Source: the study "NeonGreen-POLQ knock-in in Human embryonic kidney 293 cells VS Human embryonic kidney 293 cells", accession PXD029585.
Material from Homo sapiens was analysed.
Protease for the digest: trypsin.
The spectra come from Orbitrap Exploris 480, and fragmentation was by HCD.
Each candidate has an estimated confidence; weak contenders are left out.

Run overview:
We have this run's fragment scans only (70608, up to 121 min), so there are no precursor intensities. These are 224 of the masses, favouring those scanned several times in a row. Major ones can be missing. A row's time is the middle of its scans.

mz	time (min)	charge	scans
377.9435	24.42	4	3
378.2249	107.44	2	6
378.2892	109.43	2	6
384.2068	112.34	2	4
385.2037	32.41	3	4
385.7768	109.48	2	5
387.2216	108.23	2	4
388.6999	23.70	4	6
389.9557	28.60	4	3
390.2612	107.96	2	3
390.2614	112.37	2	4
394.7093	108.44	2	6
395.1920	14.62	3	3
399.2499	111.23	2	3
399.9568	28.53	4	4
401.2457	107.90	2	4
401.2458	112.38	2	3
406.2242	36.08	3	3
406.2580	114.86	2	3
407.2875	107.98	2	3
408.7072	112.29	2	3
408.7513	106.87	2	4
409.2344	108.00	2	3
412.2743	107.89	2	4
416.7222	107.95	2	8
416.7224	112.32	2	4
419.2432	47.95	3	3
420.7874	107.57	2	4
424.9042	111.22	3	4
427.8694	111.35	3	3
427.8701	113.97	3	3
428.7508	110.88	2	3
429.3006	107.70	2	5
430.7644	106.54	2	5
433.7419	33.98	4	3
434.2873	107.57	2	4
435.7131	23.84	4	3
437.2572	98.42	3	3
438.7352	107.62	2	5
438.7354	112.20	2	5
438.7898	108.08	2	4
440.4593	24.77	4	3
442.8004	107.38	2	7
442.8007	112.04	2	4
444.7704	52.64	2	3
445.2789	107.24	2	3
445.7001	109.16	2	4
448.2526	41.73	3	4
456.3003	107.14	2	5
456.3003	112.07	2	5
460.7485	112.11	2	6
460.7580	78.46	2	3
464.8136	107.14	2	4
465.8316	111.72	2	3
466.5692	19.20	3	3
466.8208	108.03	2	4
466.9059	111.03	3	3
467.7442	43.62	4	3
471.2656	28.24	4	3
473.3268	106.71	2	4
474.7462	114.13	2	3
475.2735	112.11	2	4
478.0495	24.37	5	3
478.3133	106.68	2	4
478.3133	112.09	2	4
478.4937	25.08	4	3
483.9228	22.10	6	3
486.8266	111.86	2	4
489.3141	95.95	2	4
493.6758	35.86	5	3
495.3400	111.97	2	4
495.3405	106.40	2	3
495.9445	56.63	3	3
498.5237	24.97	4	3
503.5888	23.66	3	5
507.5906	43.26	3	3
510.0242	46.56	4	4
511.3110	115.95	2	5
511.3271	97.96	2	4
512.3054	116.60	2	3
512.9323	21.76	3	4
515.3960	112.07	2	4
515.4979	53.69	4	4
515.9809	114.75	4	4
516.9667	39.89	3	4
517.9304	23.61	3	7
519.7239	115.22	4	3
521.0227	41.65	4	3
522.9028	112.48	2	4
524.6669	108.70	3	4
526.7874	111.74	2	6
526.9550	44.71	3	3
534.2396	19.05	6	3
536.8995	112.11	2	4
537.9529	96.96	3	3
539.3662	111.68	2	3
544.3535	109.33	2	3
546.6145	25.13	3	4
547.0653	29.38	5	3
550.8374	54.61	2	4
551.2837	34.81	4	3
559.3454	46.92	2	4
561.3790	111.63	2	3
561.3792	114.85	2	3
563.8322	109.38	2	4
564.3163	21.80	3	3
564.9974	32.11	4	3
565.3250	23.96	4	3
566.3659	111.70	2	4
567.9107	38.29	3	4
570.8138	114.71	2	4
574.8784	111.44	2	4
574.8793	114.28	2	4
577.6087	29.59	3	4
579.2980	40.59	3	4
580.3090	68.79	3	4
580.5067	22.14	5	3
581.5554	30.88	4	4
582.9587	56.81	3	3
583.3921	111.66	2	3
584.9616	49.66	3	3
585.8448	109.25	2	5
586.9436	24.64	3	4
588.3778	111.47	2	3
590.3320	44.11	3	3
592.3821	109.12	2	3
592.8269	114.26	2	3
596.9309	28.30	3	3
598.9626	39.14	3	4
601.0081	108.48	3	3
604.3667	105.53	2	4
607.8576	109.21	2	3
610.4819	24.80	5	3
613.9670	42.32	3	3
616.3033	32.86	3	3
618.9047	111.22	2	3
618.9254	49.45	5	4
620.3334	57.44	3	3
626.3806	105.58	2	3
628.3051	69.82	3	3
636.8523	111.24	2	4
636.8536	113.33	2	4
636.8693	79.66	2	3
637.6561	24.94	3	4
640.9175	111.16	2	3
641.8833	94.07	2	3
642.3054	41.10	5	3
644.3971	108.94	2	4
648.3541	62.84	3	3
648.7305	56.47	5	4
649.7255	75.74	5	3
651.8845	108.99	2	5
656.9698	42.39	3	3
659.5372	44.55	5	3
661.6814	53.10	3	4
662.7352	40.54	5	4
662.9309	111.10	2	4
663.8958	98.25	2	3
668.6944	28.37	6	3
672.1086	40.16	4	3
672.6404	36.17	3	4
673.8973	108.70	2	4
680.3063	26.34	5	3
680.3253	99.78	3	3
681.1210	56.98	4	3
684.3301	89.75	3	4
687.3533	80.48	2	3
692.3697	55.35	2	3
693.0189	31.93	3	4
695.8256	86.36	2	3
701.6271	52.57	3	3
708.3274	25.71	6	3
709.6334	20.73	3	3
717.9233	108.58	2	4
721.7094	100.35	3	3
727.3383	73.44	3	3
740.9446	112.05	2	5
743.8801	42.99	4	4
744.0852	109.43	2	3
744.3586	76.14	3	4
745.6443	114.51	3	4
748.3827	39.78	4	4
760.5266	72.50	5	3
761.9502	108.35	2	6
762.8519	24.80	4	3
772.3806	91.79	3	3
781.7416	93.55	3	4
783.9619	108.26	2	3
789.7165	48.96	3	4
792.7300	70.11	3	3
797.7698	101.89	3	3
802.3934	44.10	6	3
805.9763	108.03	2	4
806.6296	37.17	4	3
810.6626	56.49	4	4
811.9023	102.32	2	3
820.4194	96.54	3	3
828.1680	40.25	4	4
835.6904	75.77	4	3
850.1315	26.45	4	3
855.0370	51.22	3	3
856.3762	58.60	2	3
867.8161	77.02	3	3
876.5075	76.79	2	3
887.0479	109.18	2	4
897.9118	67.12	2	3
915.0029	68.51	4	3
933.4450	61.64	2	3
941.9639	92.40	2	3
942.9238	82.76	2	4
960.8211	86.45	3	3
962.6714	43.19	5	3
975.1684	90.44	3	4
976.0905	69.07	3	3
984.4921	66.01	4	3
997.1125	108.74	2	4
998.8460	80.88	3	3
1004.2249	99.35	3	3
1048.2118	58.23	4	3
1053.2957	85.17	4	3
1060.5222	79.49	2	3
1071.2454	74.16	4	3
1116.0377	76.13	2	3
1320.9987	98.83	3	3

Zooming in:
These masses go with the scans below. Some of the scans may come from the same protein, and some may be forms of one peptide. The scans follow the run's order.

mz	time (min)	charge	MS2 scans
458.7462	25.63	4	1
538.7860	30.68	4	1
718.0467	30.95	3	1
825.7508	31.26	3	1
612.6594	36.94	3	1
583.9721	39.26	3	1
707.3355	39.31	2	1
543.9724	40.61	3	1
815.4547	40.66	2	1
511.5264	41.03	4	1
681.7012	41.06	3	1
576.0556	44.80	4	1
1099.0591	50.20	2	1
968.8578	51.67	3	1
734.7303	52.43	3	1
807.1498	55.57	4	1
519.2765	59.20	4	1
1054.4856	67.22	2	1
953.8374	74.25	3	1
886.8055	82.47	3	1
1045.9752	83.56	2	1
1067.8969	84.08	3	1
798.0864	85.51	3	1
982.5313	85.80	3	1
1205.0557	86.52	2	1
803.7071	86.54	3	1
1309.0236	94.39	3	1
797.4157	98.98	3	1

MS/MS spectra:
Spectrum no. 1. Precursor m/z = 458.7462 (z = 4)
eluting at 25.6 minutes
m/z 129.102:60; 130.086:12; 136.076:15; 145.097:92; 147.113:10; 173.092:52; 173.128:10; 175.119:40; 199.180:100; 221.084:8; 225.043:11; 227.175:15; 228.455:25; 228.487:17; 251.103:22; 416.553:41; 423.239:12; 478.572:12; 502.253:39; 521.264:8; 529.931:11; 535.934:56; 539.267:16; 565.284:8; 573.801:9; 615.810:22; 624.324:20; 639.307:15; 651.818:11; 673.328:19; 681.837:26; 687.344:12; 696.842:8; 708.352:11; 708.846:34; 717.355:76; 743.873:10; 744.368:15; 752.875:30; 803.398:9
Fragment annotation: [(175.119, "y1"), (423.239, "y6^2"), (573.801, "y9^2"), (624.324, "y10^2"), (416.553, "y10^3"), (681.837, "y11^2"), (717.355, "y12^2"), (478.572, "y12^3"), (752.875, "y13^2"), (502.253, "y13^3"), (803.398, "y14^2"), (535.934, "y14^3"), (227.175, "b2"), (565.284, "y9-17^2"), (615.810, "y10-17^2"), (673.328, "y11-17^2"), (708.352, "y12-18^2"), (708.846, "y12-17^2"), (743.873, "y13-18^2"), (744.368, "y13-17^2"), (199.180, "a2"), (145.097, "int TA-28"), (173.092, "int TA")]
Shortlist:
1) LITAADTTAEQRRTER, probability 99%

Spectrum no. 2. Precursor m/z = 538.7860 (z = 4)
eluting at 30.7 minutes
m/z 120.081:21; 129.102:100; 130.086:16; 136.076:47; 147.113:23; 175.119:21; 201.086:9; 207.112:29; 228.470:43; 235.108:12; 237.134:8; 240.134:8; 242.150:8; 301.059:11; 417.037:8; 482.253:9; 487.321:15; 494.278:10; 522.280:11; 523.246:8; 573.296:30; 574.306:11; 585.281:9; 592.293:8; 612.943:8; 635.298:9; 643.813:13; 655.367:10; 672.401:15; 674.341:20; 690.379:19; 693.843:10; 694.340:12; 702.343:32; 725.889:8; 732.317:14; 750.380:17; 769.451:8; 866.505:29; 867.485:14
Fragment annotation: [(147.113, "y1"), (487.321, "y4"), (672.401, "y6"), (769.451, "y7"), (866.505, "y8"), (725.889, "y13^2"), (573.296, "b5"), (702.343, "b6"), (643.813, "b11^2"), (129.102, "y1-18"), (130.086, "y1-17"), (655.367, "y6-17"), (635.298, "b11-17^2"), (674.341, "a6"), (585.281, "int PTEKE")]
Shortlist:
1) LRSSEEPTEKEPPGQLQVK, probability 90%

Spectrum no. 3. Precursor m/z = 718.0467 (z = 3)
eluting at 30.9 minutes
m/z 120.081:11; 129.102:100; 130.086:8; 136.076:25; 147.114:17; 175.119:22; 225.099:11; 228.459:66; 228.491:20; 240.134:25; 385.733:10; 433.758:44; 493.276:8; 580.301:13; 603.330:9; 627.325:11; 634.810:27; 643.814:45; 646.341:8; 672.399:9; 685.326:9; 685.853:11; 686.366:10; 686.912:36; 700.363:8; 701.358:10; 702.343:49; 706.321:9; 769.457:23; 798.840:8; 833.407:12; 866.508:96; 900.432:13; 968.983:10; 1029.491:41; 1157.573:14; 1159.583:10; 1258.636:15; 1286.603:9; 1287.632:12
Same neutral mass as scan 2, in a different charge state and at about the same time. Shared peaks include scan 2's b6, b11^2, y1, y6, y7 and y8.
Fragment annotation: [(147.114, "y1"), (672.399, "y6"), (769.457, "y7"), (866.508, "y8"), (433.758, "y8^2"), (702.343, "b6"), (900.432, "b8"), (1029.491, "b9"), (1157.573, "b10"), (1286.603, "b11"), (643.814, "b11^2"), (833.407, "b15^2"), (129.102, "y1-18"), (130.086, "y1-17"), (685.326, "b6-17"), (634.810, "b11-18^2"), (493.276, "int PPGQL")]
Shortlist:
1) LRSSEEPTEKEPPGQLQVK, probability 99%

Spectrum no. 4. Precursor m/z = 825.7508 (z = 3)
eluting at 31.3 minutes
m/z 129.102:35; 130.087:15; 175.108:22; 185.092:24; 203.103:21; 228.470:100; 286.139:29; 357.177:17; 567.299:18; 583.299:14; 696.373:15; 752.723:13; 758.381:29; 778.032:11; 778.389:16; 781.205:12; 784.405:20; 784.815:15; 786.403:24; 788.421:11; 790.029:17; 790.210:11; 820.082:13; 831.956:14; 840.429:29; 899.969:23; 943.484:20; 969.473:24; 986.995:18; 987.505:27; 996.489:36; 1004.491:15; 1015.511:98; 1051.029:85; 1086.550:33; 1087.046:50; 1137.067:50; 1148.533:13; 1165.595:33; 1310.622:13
Fragment annotation: [(175.108, "y2"), (696.373, "y7"), (840.429, "y9"), (969.473, "y10"), (1165.595, "y12"), (583.299, "y12^2"), (899.969, "y18^2"), (943.484, "y19^2"), (986.995, "y20^2"), (1015.511, "y21^2"), (1051.029, "y22^2"), (1086.550, "y23^2"), (1137.067, "y24^2"), (758.381, "y24^3"), (203.103, "b2"), (185.092, "b2-18"), (286.139, "b3-18"), (357.177, "b4-18"), (820.082, "parent-17^3"), (987.505, "y20^2+i"), (1087.046, "y23^2+i")]
Shortlist:
1) TTTAAGSSHSRPGVPVEGSPGRNPGV, probability 90%

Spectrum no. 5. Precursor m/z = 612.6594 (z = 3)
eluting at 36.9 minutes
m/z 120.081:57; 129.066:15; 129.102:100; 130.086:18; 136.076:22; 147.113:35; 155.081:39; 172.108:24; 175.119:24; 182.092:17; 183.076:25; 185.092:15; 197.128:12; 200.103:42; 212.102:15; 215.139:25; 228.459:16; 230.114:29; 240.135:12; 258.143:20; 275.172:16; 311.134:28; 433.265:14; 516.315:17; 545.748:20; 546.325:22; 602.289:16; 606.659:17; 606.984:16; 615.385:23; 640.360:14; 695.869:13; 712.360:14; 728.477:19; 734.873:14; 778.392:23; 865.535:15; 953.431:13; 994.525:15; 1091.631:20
Fragment annotation: [(147.113, "y1"), (275.172, "y2"), (516.315, "y4"), (615.385, "y5"), (728.477, "y6"), (865.535, "y7"), (433.265, "y7^2"), (1091.631, "y9"), (546.325, "y9^2"), (640.360, "y11^2"), (200.103, "b2"), (129.102, "y1-18"), (130.086, "y1-17"), (258.143, "y2-17"), (695.869, "y12-17^2"), (182.092, "b2-18"), (183.076, "b2-17"), (311.134, "b3-17"), (953.431, "b9-18"), (545.748, "b10-18^2"), (602.289, "b11-18^2"), (172.108, "a2"), (606.659, "parent-18^3"), (606.984, "parent-17^3"), (185.092, "int SP"), (212.102, "int QT-18"), (230.114, "int QT")]
Shortlist:
1) QAQTQTSPEHLVLQQK, probability 99%

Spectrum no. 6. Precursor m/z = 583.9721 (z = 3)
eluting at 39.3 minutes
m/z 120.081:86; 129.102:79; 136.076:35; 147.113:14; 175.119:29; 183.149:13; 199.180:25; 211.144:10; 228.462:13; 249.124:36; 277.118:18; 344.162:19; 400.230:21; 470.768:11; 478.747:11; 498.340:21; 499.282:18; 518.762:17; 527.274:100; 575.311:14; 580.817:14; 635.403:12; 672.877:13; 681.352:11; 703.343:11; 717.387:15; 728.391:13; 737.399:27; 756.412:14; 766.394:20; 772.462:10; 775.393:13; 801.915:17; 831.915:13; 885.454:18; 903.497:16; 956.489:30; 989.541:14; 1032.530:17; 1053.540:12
Fragment annotation: [(175.119, "y1"), (775.393, "y6"), (903.497, "y7"), (1032.530, "y8"), (580.817, "y9^2"), (672.877, "y11^2"), (737.399, "y12^2"), (801.915, "y13^2"), (277.118, "b2"), (728.391, "y12-18^2"), (249.124, "a2"), (120.081, "imm. F")]
Shortlist:
1) FEEALKEKEEQLTR, probability 99%

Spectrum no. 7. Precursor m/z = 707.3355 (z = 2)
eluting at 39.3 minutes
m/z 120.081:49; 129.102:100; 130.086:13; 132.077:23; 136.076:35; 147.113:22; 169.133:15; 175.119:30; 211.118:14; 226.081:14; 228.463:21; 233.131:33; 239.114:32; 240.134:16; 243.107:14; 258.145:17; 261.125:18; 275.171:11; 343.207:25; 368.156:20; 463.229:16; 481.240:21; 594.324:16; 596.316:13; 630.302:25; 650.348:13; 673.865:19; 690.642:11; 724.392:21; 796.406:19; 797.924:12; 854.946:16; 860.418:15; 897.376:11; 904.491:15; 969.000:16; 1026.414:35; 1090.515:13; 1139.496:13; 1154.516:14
Fragment annotation: [(147.113, "y1"), (275.171, "y2"), (897.376, "b7"), (1026.414, "b8"), (1139.496, "b9"), (129.102, "y1-18"), (130.086, "y1-17"), (258.145, "y2-17"), (120.081, "imm. F")]
Shortlist:
1) FRSFDDEEIQK, probability 90%

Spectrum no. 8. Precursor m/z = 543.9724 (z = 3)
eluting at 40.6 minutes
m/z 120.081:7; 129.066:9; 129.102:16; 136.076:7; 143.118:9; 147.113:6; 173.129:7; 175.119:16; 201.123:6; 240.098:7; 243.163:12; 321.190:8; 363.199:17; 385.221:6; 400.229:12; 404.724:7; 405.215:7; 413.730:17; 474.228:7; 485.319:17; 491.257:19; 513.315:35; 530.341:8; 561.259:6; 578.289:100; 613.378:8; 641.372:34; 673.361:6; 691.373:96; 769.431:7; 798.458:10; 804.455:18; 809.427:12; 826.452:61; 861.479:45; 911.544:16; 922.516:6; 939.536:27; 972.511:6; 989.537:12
Fragment annotation: [(175.119, "y1"), (363.199, "y3"), (491.257, "y4"), (578.289, "y5"), (691.373, "y6"), (804.455, "y7"), (861.479, "y8"), (989.537, "y9"), (400.229, "b4"), (513.315, "b5"), (641.372, "b6"), (321.190, "b6^2"), (769.431, "b7"), (385.221, "b7^2"), (826.452, "b8"), (413.730, "b8^2"), (939.536, "b9"), (474.228, "y4-17"), (561.259, "y5-17"), (673.361, "y6-18"), (972.511, "y9-17"), (809.427, "b8-17"), (404.724, "b8-18^2"), (405.215, "b8-17^2"), (922.516, "b9-17"), (485.319, "a5"), (613.378, "a6"), (798.458, "a8"), (911.544, "a9"), (173.129, "int LS-28"), (201.123, "int LS")]
Shortlist:
1) SRVGIQQGLLSQSTR, probability 99%

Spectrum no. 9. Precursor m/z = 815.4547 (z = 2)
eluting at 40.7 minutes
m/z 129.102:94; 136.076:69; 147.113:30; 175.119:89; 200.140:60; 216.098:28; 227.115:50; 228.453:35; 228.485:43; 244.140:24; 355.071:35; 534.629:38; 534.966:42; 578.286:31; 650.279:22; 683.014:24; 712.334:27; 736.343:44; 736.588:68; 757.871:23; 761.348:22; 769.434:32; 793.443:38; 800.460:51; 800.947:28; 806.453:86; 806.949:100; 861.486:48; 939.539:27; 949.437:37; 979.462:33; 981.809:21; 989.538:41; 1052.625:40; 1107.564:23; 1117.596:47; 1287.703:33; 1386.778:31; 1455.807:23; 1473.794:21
Same neutral mass as scan 8, at another charge and at about the same time. The peaks in common include that scan's b7, b9, y1, y5, y8 and y9.
Fragment annotation: [(175.119, "y1"), (578.286, "y5"), (861.486, "y8"), (989.538, "y9"), (1117.596, "y10"), (1287.703, "y12"), (1386.778, "y13"), (244.140, "b2"), (769.434, "b7"), (939.539, "b9"), (1052.625, "b10"), (1455.807, "b14"), (227.115, "b2-17"), (806.453, "parent-18^2"), (806.949, "parent-17^2"), (216.098, "int SQ")]
Shortlist:
1) SRVGIQQGLLSQSTR, probability 99%

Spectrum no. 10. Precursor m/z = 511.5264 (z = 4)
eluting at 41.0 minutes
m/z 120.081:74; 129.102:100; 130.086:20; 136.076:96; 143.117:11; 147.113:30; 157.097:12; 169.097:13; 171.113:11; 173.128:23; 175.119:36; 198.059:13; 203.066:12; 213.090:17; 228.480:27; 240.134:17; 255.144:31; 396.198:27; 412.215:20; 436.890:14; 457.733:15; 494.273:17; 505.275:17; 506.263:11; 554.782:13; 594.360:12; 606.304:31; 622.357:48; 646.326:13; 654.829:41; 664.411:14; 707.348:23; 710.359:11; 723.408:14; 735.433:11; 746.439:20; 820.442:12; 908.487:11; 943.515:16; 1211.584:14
Fragment annotation: [(147.113, "y1"), (723.408, "y6"), (908.487, "y8"), (505.275, "y9^2"), (1211.584, "y11"), (606.304, "y11^2"), (654.829, "y12^2"), (436.890, "y12^3"), (412.215, "b4"), (255.144, "b5^2"), (622.357, "b6"), (735.433, "b7"), (129.102, "y1-18"), (130.086, "y1-17"), (646.326, "y12-17^2"), (594.360, "a6"), (169.097, "int AP"), (203.066, "int SD"), (136.076, "imm. Y")]
Shortlist:
1) KDAPPLLPSDTGQGYRTVK, probability 99%

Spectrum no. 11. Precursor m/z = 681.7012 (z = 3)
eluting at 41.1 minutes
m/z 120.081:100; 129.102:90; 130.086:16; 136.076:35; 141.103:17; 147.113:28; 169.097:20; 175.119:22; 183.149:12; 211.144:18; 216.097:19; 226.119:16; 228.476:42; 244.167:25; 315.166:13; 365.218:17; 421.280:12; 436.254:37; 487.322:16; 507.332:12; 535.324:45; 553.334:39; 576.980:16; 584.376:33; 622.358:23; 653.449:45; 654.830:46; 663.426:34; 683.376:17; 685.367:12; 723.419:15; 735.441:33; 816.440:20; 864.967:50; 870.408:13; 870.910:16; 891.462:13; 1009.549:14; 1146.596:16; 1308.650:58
The same neutral mass as scan 10, at another charge and at about the same time. Shared peaks include scan 10's b6, b7, y1, y6 and y12^2.
Fragment annotation: [(147.113, "y1"), (723.419, "y6"), (1009.549, "y9"), (1308.650, "y12"), (654.830, "y12^2"), (816.440, "y15^2"), (864.967, "y16^2"), (576.980, "y16^3"), (315.166, "b3"), (622.358, "b6"), (735.441, "b7"), (129.102, "y1-18"), (130.086, "y1-17"), (891.462, "y8-17"), (226.119, "b2-18"), (421.280, "int PPLL"), (136.076, "imm. Y")]
Shortlist:
1) KDAPPLLPSDTGQGYRTVK, probability 90%

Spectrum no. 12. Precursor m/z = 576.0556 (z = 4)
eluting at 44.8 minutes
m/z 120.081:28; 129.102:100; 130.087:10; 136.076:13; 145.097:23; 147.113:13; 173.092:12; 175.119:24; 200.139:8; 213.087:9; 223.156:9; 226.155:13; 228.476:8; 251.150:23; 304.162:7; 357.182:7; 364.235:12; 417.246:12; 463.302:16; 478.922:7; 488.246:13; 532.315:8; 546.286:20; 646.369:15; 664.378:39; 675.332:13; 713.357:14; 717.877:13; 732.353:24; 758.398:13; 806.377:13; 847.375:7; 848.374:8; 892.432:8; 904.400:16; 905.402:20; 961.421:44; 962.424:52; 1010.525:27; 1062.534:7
Fragment annotation: [(147.113, "y1"), (892.432, "y7"), (1062.534, "y9"), (717.877, "y12^2"), (478.922, "y12^3"), (129.102, "y1-18"), (130.087, "y1-17"), (213.087, "b2-18"), (120.081, "imm. F")]
Shortlist:
1) ETAKPKPDPFKGIGQEHFFK, probability 60%
2) anything else, probability 40%

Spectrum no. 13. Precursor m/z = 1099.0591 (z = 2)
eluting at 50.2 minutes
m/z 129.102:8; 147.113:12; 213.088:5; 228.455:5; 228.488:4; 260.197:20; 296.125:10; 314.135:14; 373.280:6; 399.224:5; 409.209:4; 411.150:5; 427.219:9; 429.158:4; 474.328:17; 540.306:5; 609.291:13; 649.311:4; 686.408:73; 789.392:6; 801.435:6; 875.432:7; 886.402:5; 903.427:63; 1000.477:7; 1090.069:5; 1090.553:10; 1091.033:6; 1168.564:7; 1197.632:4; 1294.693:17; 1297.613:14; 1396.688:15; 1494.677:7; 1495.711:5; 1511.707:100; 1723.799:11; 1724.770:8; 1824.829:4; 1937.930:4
Fragment annotation: [(147.113, "y1"), (260.197, "y2"), (373.280, "y3"), (474.328, "y4"), (686.408, "y6"), (801.435, "y7"), (1197.632, "y11"), (1294.693, "y12"), (789.392, "b8"), (903.427, "b9"), (1000.477, "b10"), (1168.564, "b12"), (1297.613, "b13"), (649.311, "b13^2"), (1396.688, "b14"), (1511.707, "b15"), (1723.799, "b17"), (1824.829, "b18"), (1937.930, "b19"), (129.102, "y1-18"), (886.402, "b9-17"), (1494.677, "b15-17"), (875.432, "a9"), (1090.069, "parent-18^2"), (1090.553, "parent-17^2"), (213.088, "int DP"), (296.125, "int PDT-18"), (314.135, "int PDT"), (427.219, "int PDTI"), (429.158, "int DPDT"), (540.306, "int PDTIL"), (609.291, "int PPAEVD")]
Shortlist:
1) RVNSASSSNPPAEVDPDTILK, probability 99%

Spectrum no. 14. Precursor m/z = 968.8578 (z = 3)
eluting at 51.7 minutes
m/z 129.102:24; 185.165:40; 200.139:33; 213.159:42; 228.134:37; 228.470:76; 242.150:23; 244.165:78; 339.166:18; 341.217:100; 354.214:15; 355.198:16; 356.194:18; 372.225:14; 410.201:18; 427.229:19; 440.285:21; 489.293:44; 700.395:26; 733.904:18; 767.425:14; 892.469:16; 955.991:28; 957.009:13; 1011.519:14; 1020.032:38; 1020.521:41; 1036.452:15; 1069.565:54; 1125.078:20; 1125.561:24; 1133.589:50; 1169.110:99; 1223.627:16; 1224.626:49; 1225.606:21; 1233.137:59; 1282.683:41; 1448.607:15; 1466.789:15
Fragment annotation: [(244.165, "y2"), (372.225, "y3"), (700.395, "y6"), (1466.789, "y13"), (733.904, "y13^2"), (955.991, "y17^2"), (1020.032, "y18^2"), (1069.565, "y19^2"), (1133.589, "y20^2"), (1169.110, "y21^2"), (1233.137, "y22^2"), (1282.683, "y23^2"), (213.159, "b2"), (341.217, "b3"), (440.285, "b4"), (129.102, "y1-18"), (354.214, "y3-18"), (355.198, "y3-17"), (1011.519, "y18-17^2"), (1125.078, "y20-17^2"), (1224.626, "y22-17^2"), (185.165, "a2"), (200.139, "int QV-28"), (228.134, "int QV"), (242.150, "int LQ"), (356.194, "int QVQ"), (427.229, "int QVQA")]
Shortlist:
1) VLQVQAQVQSQTQPRIPSTDTQVQPK, probability 90%

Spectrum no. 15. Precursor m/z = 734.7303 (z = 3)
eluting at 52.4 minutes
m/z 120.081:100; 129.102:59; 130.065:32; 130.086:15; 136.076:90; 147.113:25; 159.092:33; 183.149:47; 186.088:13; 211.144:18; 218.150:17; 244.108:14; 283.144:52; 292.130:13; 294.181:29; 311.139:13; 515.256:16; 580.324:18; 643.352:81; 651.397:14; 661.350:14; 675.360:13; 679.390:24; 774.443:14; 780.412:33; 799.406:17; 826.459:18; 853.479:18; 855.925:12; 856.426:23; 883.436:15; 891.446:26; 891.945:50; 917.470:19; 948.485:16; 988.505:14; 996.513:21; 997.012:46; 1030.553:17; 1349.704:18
Fragment annotation: [(147.113, "y1"), (294.181, "y2"), (1349.704, "y12"), (675.360, "y12^2"), (853.479, "b8"), (129.102, "y1-18"), (130.086, "y1-17"), (120.081, "imm. F")]
Shortlist:
1) KEAEKPAVPETAGIKFPDFK, probability 60%
2) anything else, probability 40%

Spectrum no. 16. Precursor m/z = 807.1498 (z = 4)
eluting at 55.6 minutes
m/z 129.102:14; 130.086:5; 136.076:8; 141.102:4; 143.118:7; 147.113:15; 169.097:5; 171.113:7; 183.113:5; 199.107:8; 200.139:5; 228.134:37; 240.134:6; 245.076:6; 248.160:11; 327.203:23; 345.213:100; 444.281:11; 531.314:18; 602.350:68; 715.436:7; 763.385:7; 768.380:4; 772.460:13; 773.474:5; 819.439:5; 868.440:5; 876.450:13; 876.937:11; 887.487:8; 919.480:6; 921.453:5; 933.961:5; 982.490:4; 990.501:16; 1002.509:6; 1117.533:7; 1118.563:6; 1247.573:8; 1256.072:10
Fragment annotation: [(147.113, "y1"), (248.160, "y2"), (345.213, "y3"), (444.281, "y4"), (531.314, "y5"), (602.350, "y6"), (715.436, "y7"), (772.460, "y8"), (887.487, "y9"), (1002.509, "y10"), (1117.533, "y11"), (228.134, "b2"), (327.203, "b3"), (919.480, "b8"), (876.450, "b15^2"), (1256.072, "b22^2"), (129.102, "y1-18"), (130.086, "y1-17"), (200.139, "a2"), (143.118, "int GI-28"), (171.113, "int GI"), (199.107, "int PT"), (245.076, "int DE"), (136.076, "imm. Y")]
Shortlist:
1) INVVNNHQAKQNLYDLDEDDDGIASVPTK, probability 99%

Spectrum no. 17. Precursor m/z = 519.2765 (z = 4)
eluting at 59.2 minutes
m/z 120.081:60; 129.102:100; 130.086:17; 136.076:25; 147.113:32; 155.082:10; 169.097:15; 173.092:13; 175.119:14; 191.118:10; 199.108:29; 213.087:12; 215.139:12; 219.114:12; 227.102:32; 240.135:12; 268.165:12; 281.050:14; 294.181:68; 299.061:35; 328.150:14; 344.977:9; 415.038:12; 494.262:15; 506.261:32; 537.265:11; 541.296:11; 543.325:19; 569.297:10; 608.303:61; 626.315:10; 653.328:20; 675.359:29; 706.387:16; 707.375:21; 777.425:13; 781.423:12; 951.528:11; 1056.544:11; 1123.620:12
Fragment annotation: [(147.113, "y1"), (294.181, "y2"), (506.261, "y4"), (653.328, "y5"), (781.423, "y6"), (951.528, "y8"), (1123.620, "y10"), (675.359, "y12^2"), (626.315, "b6"), (129.102, "y1-18"), (130.086, "y1-17"), (537.265, "b5-18"), (608.303, "b6-18"), (707.375, "b7-18"), (173.092, "a2"), (169.097, "int PA"), (199.108, "int PE-28"), (213.087, "int PD"), (227.102, "int PE"), (268.165, "int PAV"), (328.150, "int PET"), (494.262, "int PAVPE"), (120.081, "imm. F")]
Shortlist:
1) EAEKPAVPETAGIKFPDFK, probability 99%

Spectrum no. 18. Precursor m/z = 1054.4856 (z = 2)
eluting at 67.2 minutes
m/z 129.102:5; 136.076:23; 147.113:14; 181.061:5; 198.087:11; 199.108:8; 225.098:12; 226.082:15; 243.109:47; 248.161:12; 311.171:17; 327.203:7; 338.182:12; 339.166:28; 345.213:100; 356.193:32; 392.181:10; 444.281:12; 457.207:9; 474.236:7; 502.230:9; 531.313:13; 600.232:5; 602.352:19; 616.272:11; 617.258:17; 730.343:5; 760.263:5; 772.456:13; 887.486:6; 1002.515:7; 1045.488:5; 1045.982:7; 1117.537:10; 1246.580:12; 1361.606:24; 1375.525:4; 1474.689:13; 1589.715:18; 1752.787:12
Relative to scan 16, the neutral mass is about 1117.61 Da lighter. Shared peaks include that scan's y3, y4, y5, y6, y8, y9, y10 and y11.
Fragment annotation: [(147.113, "y1"), (248.161, "y2"), (345.213, "y3"), (444.281, "y4"), (531.313, "y5"), (602.352, "y6"), (772.456, "y8"), (887.486, "y9"), (1002.515, "y10"), (1117.537, "y11"), (1246.580, "y12"), (1361.606, "y13"), (1474.689, "y14"), (1589.715, "y15"), (1752.787, "y16"), (243.109, "b2"), (356.193, "b3"), (129.102, "y1-18"), (327.203, "y3-18"), (225.098, "b2-18"), (226.082, "b2-17"), (338.182, "b3-18"), (339.166, "b3-17"), (502.230, "b4-17"), (616.272, "b5-18"), (617.258, "b5-17"), (730.343, "b6-17"), (1375.525, "b12-18"), (1045.488, "parent-18^2"), (1045.982, "parent-17^2"), (199.108, "int PT"), (392.181, "int LYD"), (136.076, "imm. Y")]
Shortlist:
1) QNLYDLDEDDDGIASVPTK, probability 99%

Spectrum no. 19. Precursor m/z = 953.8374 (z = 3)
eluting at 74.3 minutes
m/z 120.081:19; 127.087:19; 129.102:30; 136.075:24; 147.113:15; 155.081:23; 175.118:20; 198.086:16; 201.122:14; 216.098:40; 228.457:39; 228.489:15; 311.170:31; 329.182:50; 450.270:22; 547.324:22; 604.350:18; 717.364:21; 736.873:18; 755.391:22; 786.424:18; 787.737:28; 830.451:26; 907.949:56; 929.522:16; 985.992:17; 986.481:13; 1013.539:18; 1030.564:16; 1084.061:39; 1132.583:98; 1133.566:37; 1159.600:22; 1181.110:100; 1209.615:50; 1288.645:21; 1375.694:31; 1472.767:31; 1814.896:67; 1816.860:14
Fragment annotation: [(147.113, "y1"), (786.424, "y7"), (1013.539, "y9"), (1375.694, "y12"), (1472.767, "y13"), (736.873, "y13^2"), (1814.896, "y16"), (907.949, "y16^2"), (985.992, "y18^2"), (1084.061, "y20^2"), (1132.583, "y21^2"), (1181.110, "y22^2"), (1209.615, "y23^2"), (216.098, "b2"), (329.182, "b3"), (129.102, "y1-18"), (198.086, "b2-18"), (311.170, "b3-18"), (929.522, "b10-17"), (127.087, "int GP-28"), (155.081, "int GP"), (201.122, "int SL"), (450.270, "int PPVGV"), (547.324, "int PPPVGV"), (120.081, "imm. F")]
Shortlist:
1) QSLLGPPPVGVPMNPSQFNLSGRNPQK, probability 99%

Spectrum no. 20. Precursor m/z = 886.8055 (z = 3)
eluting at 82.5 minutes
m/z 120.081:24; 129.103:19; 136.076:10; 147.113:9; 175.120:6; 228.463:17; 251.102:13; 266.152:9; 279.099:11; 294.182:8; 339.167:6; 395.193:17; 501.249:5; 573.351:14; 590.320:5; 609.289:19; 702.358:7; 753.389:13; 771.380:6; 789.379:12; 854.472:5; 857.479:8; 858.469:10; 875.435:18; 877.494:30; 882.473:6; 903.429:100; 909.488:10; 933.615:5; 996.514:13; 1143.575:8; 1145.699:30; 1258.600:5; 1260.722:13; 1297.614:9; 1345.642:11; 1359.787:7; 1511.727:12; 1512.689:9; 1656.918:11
Fragment annotation: [(147.113, "y1"), (294.182, "y2"), (933.615, "y8"), (1145.699, "y10"), (573.351, "y10^2"), (1260.722, "y11"), (1359.787, "y12"), (1656.918, "y15"), (877.494, "y16^2"), (702.358, "b7"), (789.379, "b8"), (395.193, "b8^2"), (903.429, "b9"), (1297.614, "b13"), (1511.727, "b15"), (129.103, "y1-18"), (120.081, "b2-17^2"), (771.380, "b8-18"), (875.435, "a9"), (266.152, "int PPA"), (609.289, "int PPAEVD")]
Shortlist:
1) RVNSASSSNPPAEVDPDTILKALFK via the M+2 peak, probability 90%

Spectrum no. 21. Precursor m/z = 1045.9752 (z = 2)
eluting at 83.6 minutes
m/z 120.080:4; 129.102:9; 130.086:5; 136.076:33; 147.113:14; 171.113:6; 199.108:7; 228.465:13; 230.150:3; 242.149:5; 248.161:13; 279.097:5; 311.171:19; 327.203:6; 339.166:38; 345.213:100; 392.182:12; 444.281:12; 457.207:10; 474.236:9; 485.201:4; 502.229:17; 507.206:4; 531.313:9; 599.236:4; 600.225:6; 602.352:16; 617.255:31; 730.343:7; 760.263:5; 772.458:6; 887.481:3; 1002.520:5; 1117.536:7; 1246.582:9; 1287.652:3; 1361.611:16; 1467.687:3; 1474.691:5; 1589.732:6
Against scan 18, the neutral mass is about 17.02 Da lighter. The peaks in common include scan 18's y8, y9, y10, y11, y12, y13, y14 and y15. Moved by the same mass: that scan's b3 to 339.166.
Fragment annotation: [(147.113, "y1"), (248.161, "y2"), (345.213, "y3"), (444.281, "y4"), (531.313, "y5"), (602.352, "y6"), (772.458, "y8"), (887.481, "y9"), (1002.520, "y10"), (1117.536, "y11"), (1246.582, "y12"), (1361.611, "y13"), (1474.691, "y14"), (1589.732, "y15"), (339.166, "b3"), (502.229, "b4"), (617.255, "b5"), (730.343, "b6"), (129.102, "y1-18"), (130.086, "y1-17"), (230.150, "y2-18"), (327.203, "y3-18"), (485.201, "b4-17"), (600.225, "b5-17"), (311.171, "a3"), (474.236, "a4"), (171.113, "int GI"), (199.108, "int PT"), (242.149, "int GIA"), (279.097, "int YD"), (392.182, "int LYD"), (507.206, "int YDLD"), (136.076, "imm. Y")]
Shortlist:
1) (-17.03)-QNLYDLDEDDDGIASVPTK, probability 99%

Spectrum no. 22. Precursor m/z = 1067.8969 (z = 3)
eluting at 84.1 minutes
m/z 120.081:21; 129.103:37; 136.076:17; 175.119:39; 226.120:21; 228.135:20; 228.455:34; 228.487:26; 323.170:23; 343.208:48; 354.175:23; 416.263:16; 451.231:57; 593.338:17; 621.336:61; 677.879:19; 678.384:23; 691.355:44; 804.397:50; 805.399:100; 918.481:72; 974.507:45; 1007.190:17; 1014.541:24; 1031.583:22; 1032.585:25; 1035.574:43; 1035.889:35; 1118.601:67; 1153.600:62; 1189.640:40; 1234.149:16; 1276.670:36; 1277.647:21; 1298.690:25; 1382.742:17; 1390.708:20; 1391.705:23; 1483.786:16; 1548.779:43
Fragment annotation: [(175.119, "y1"), (416.263, "y3"), (691.355, "y6"), (805.399, "y7"), (918.481, "y8"), (1118.601, "y10"), (1189.640, "y11"), (1276.670, "y12"), (1390.708, "y13"), (1548.779, "y15"), (621.336, "b6"), (974.507, "b9"), (451.231, "y8-17^2"), (1014.541, "y9-17"), (1234.149, "y23-17^2"), (593.338, "a6"), (226.120, "int PQ"), (228.135, "int LN"), (323.170, "int PPQ"), (354.175, "int PQQ"), (1391.705, "y13+i")]
Shortlist:
1) GLPPQQPQQPLLN(+0.98)LQGTNSASLLNGSMLQR, probability 55%
2) GLPPQQPQQPLLNLQGTNSASLLNGSMLQR via the M+1 peak, probability 20%
3) GLPPQQPQQPLLNLQ(+0.98)GTNSASLLNGSMLQR, probability 10%
4) anything else, probability 15%

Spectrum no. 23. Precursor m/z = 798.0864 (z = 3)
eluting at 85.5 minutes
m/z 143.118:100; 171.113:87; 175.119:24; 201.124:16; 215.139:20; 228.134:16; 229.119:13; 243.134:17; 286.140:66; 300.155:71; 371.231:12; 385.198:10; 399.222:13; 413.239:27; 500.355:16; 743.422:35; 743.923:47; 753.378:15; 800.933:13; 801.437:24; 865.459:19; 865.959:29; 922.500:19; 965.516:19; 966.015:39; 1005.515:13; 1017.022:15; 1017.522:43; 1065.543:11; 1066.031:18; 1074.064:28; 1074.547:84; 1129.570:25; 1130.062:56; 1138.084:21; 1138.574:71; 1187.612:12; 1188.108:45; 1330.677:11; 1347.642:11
Fragment annotation: [(175.119, "y1"), (1005.515, "y9"), (1347.642, "y12")]
Shortlist:
1) QSLLGPPPVGVPMNPSQFNLSGR, probability 60%
2) anything else, probability 40%

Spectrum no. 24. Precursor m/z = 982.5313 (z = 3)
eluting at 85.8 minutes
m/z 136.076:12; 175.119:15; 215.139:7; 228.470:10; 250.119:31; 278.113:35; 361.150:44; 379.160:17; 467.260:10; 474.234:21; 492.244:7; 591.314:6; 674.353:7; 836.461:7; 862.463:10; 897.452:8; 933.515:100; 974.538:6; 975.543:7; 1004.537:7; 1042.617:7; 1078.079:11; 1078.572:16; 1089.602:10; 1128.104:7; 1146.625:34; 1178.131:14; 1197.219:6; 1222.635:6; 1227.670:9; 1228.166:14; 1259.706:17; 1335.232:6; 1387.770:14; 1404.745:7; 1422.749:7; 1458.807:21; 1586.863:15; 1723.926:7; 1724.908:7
Fragment annotation: [(175.119, "y1"), (836.461, "y7"), (933.515, "y8"), (467.260, "y8^2"), (1089.602, "y10"), (1146.625, "y11"), (1259.706, "y12"), (1387.770, "y13"), (1458.807, "y14"), (1586.863, "y15"), (1723.926, "y16"), (862.463, "y16^2"), (1004.537, "y19^2"), (1078.079, "y20^2"), (1178.131, "y22^2"), (1227.670, "y23^2"), (278.113, "b2"), (379.160, "b3"), (492.244, "b4"), (591.314, "b5"), (1222.635, "b11"), (361.150, "b3-18"), (474.234, "b4-18"), (674.353, "b6-18"), (250.119, "a2"), (215.139, "int TL"), (136.076, "imm. Y"), (1078.572, "y20^2+i"), (1228.166, "y23^2+i")]
Shortlist:
1) NYTLVTVFGNLHQAQLGGVPGTYQLVR, probability 90%

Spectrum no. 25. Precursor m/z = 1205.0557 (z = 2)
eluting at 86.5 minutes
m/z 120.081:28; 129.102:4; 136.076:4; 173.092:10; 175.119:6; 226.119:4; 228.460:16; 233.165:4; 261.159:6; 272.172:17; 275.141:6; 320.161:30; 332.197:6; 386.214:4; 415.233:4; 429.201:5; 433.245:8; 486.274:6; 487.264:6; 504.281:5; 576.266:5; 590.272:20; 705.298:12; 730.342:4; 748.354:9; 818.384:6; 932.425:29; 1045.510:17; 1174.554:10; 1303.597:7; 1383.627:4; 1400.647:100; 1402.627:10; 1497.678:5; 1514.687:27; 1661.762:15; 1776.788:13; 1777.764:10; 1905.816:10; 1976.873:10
Fragment annotation: [(175.119, "y1"), (272.172, "y2"), (386.214, "y3"), (487.264, "y4"), (590.272, "y5"), (705.298, "y6"), (818.384, "y7"), (932.425, "y8"), (1045.510, "y9"), (1174.554, "y10"), (1303.597, "y11"), (1400.647, "y12"), (1514.687, "y13"), (1661.762, "y14"), (1776.788, "y15"), (1905.816, "y16"), (1976.873, "y17"), (173.092, "b2"), (320.161, "b3"), (433.245, "b4"), (504.281, "b5"), (748.354, "b7"), (1383.627, "y12-17"), (415.233, "b4-18"), (486.274, "b5-18"), (730.342, "b7-18"), (233.165, "int FL-28"), (261.159, "int FL"), (332.197, "int AFL"), (429.201, "int LAED"), (120.081, "imm. F")]
Shortlist:
1) TAFLAEDFNPEEINLDCTNPR, probability 99%

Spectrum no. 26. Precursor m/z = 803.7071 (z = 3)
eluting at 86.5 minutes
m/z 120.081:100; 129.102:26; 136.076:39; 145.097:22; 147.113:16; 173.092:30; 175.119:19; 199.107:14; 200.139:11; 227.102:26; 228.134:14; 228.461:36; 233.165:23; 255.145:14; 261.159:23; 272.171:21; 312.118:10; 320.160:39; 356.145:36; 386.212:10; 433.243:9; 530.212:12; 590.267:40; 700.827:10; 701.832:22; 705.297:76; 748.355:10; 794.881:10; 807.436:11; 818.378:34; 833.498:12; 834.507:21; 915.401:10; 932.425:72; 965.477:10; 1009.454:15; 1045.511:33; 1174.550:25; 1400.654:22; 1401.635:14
The same neutral mass as scan 25, in a different charge state and at about the same time. The peaks in common include that scan's y3, y5, y6, y7, y8, y9, y10 and y12.
Fragment annotation: [(175.119, "y1"), (272.171, "y2"), (386.212, "y3"), (590.267, "y5"), (705.297, "y6"), (818.378, "y7"), (932.425, "y8"), (1045.511, "y9"), (1174.550, "y10"), (1400.654, "y12"), (700.827, "y12^2"), (173.092, "b2"), (320.160, "b3"), (433.243, "b4"), (748.355, "b7"), (1009.454, "b9"), (255.145, "y2-17"), (915.401, "y8-17"), (145.097, "a2"), (199.107, "int PE-28"), (200.139, "int IN-28"), (227.102, "int PE"), (228.134, "int IN"), (233.165, "int FL-28"), (261.159, "int FL"), (356.145, "int PEE"), (120.081, "imm. F")]
Shortlist:
1) TAFLAEDFNPEEINLDCTNPR, probability 99%

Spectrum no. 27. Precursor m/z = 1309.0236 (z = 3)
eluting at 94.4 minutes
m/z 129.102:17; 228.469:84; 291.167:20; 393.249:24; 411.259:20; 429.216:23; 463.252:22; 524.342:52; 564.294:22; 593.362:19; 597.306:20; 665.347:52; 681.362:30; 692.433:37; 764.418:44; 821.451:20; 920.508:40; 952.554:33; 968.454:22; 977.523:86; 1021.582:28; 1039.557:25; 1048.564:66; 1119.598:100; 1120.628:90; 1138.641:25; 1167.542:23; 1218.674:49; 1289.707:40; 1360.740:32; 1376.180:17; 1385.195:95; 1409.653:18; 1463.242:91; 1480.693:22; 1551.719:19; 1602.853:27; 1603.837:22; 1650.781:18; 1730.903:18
Fragment annotation: none made
Shortlist: none found

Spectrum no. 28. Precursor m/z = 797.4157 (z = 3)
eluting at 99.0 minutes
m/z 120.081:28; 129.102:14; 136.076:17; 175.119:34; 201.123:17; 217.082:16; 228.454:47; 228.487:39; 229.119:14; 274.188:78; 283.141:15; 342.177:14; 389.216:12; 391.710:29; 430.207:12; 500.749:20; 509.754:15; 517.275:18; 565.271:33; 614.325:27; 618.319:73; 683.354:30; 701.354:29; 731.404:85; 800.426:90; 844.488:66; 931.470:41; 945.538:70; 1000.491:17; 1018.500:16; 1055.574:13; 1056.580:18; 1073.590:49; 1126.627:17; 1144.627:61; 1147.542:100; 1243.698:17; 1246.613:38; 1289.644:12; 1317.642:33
Fragment annotation: [(175.119, "y1"), (274.188, "y2"), (389.216, "y3"), (517.275, "y4"), (618.319, "y5"), (731.404, "y6"), (844.488, "y7"), (945.538, "y8"), (1073.590, "y9"), (1144.627, "y10"), (1243.698, "y11"), (430.207, "b4"), (614.325, "b6"), (701.354, "b7"), (800.426, "b8"), (931.470, "b9"), (1018.500, "b10"), (509.754, "b10^2"), (1147.542, "b11"), (1246.613, "b12"), (1317.642, "b13"), (1055.574, "y9-18"), (1056.580, "y9-17"), (1126.627, "y10-18"), (683.354, "b7-18"), (342.177, "b7-18^2"), (391.710, "b8-18^2"), (1000.491, "b10-18"), (500.749, "b10-18^2"), (565.271, "b11-18^2"), (1289.644, "a13"), (201.123, "int IS"), (217.082, "int SE"), (229.119, "int EV")]
Shortlist:
1) RTGDAISVMSEVAQTLLTQDVR, probability 99%

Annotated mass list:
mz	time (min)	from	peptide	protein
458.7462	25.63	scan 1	LITAADTTAEQRRTER	DMAP1
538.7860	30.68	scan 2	LRSSEEPTEKEPPGQLQVK	CIZ1
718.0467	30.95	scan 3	LRSSEEPTEKEPPGQLQVK	CIZ1
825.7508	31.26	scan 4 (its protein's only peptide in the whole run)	TTTAAGSSHSRPGVPVEGSPGRNPGV	CNNM3 (rests on one peptide)
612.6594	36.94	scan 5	QAQTQTSPEHLVLQQK	CIZ1
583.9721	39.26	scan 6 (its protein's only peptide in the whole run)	FEEALKEKEEQLTR	CEP112 (rests on one peptide)
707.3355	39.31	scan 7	FRSFDDEEIQK	AKAP8
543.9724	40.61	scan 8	SRVGIQQGLLSQSTR	POLDIP3
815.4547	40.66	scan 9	SRVGIQQGLLSQSTR	POLDIP3
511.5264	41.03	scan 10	KDAPPLLPSDTGQGYRTVK	DMAP1
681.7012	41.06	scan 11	KDAPPLLPSDTGQGYRTVK	DMAP1
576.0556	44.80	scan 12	ETAKPKPDPFKGIGQEHFFK (uncertain)	AKAP8, if the peptide is right
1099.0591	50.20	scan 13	RVNSASSSNPPAEVDPDTILK	POLDIP3
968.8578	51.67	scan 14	VLQVQAQVQSQTQPRIPSTDTQVQPK	CIZ1
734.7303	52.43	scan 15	KEAEKPAVPETAGIKFPDFK (uncertain)	DMAP1, if the peptide is right
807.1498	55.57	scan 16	INVVNNHQAKQNLYDLDEDDDGIASVPTK	POLDIP3
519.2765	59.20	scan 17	EAEKPAVPETAGIKFPDFK	DMAP1
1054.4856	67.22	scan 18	QNLYDLDEDDDGIASVPTK	POLDIP3
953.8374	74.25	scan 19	QSLLGPPPVGVPMNPSQFNLSGRNPQK	CIZ1
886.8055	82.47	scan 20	RVNSASSSNPPAEVDPDTILKALFK via the M+2 peak	POLDIP3
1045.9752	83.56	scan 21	(-17.03)-QNLYDLDEDDDGIASVPTK	POLDIP3
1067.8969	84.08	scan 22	GLPPQQPQQPLLN(+0.98)LQGTNSASLLNGSMLQR (modification uncertain)	CIZ1
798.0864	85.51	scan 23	QSLLGPPPVGVPMNPSQFNLSGR (uncertain)	CIZ1, if the peptide is right
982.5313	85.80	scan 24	NYTLVTVFGNLHQAQLGGVPGTYQLVR	NUP93
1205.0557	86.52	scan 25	TAFLAEDFNPEEINLDCTNPR	RABL3
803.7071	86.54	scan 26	TAFLAEDFNPEEINLDCTNPR	RABL3
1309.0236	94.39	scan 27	no label	-
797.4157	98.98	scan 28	RTGDAISVMSEVAQTLLTQDVR	AGPAT1

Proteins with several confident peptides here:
- Scans 1, 10, 11 and 17: 3 peptides of DNA methyltransferase 1-associated protein 1 (DMAP1, Q9NPF5). These scans cover residues 66-84, 271-286 and 298-316 of its 467 residues. Scan 15 may belong here too.
- Scans 2, 3, 5, 14, 19 and 22: 5 peptides of Cip1-interacting zinc finger protein (CIZ1, Q9ULV3). These scans cover residues 58-87, 157-183, 262-280, 315-340 and 344-359 of its 898 residues. Scan 23 may belong here too.
- Scans 8, 9, 13, 16, 18, 20 and 21: 5 peptides of Polymerase delta-interacting protein 3 (POLDIP3, Q9BY77). These scans cover residues 32-46, 169-197 and 380-404 of its 421 residues.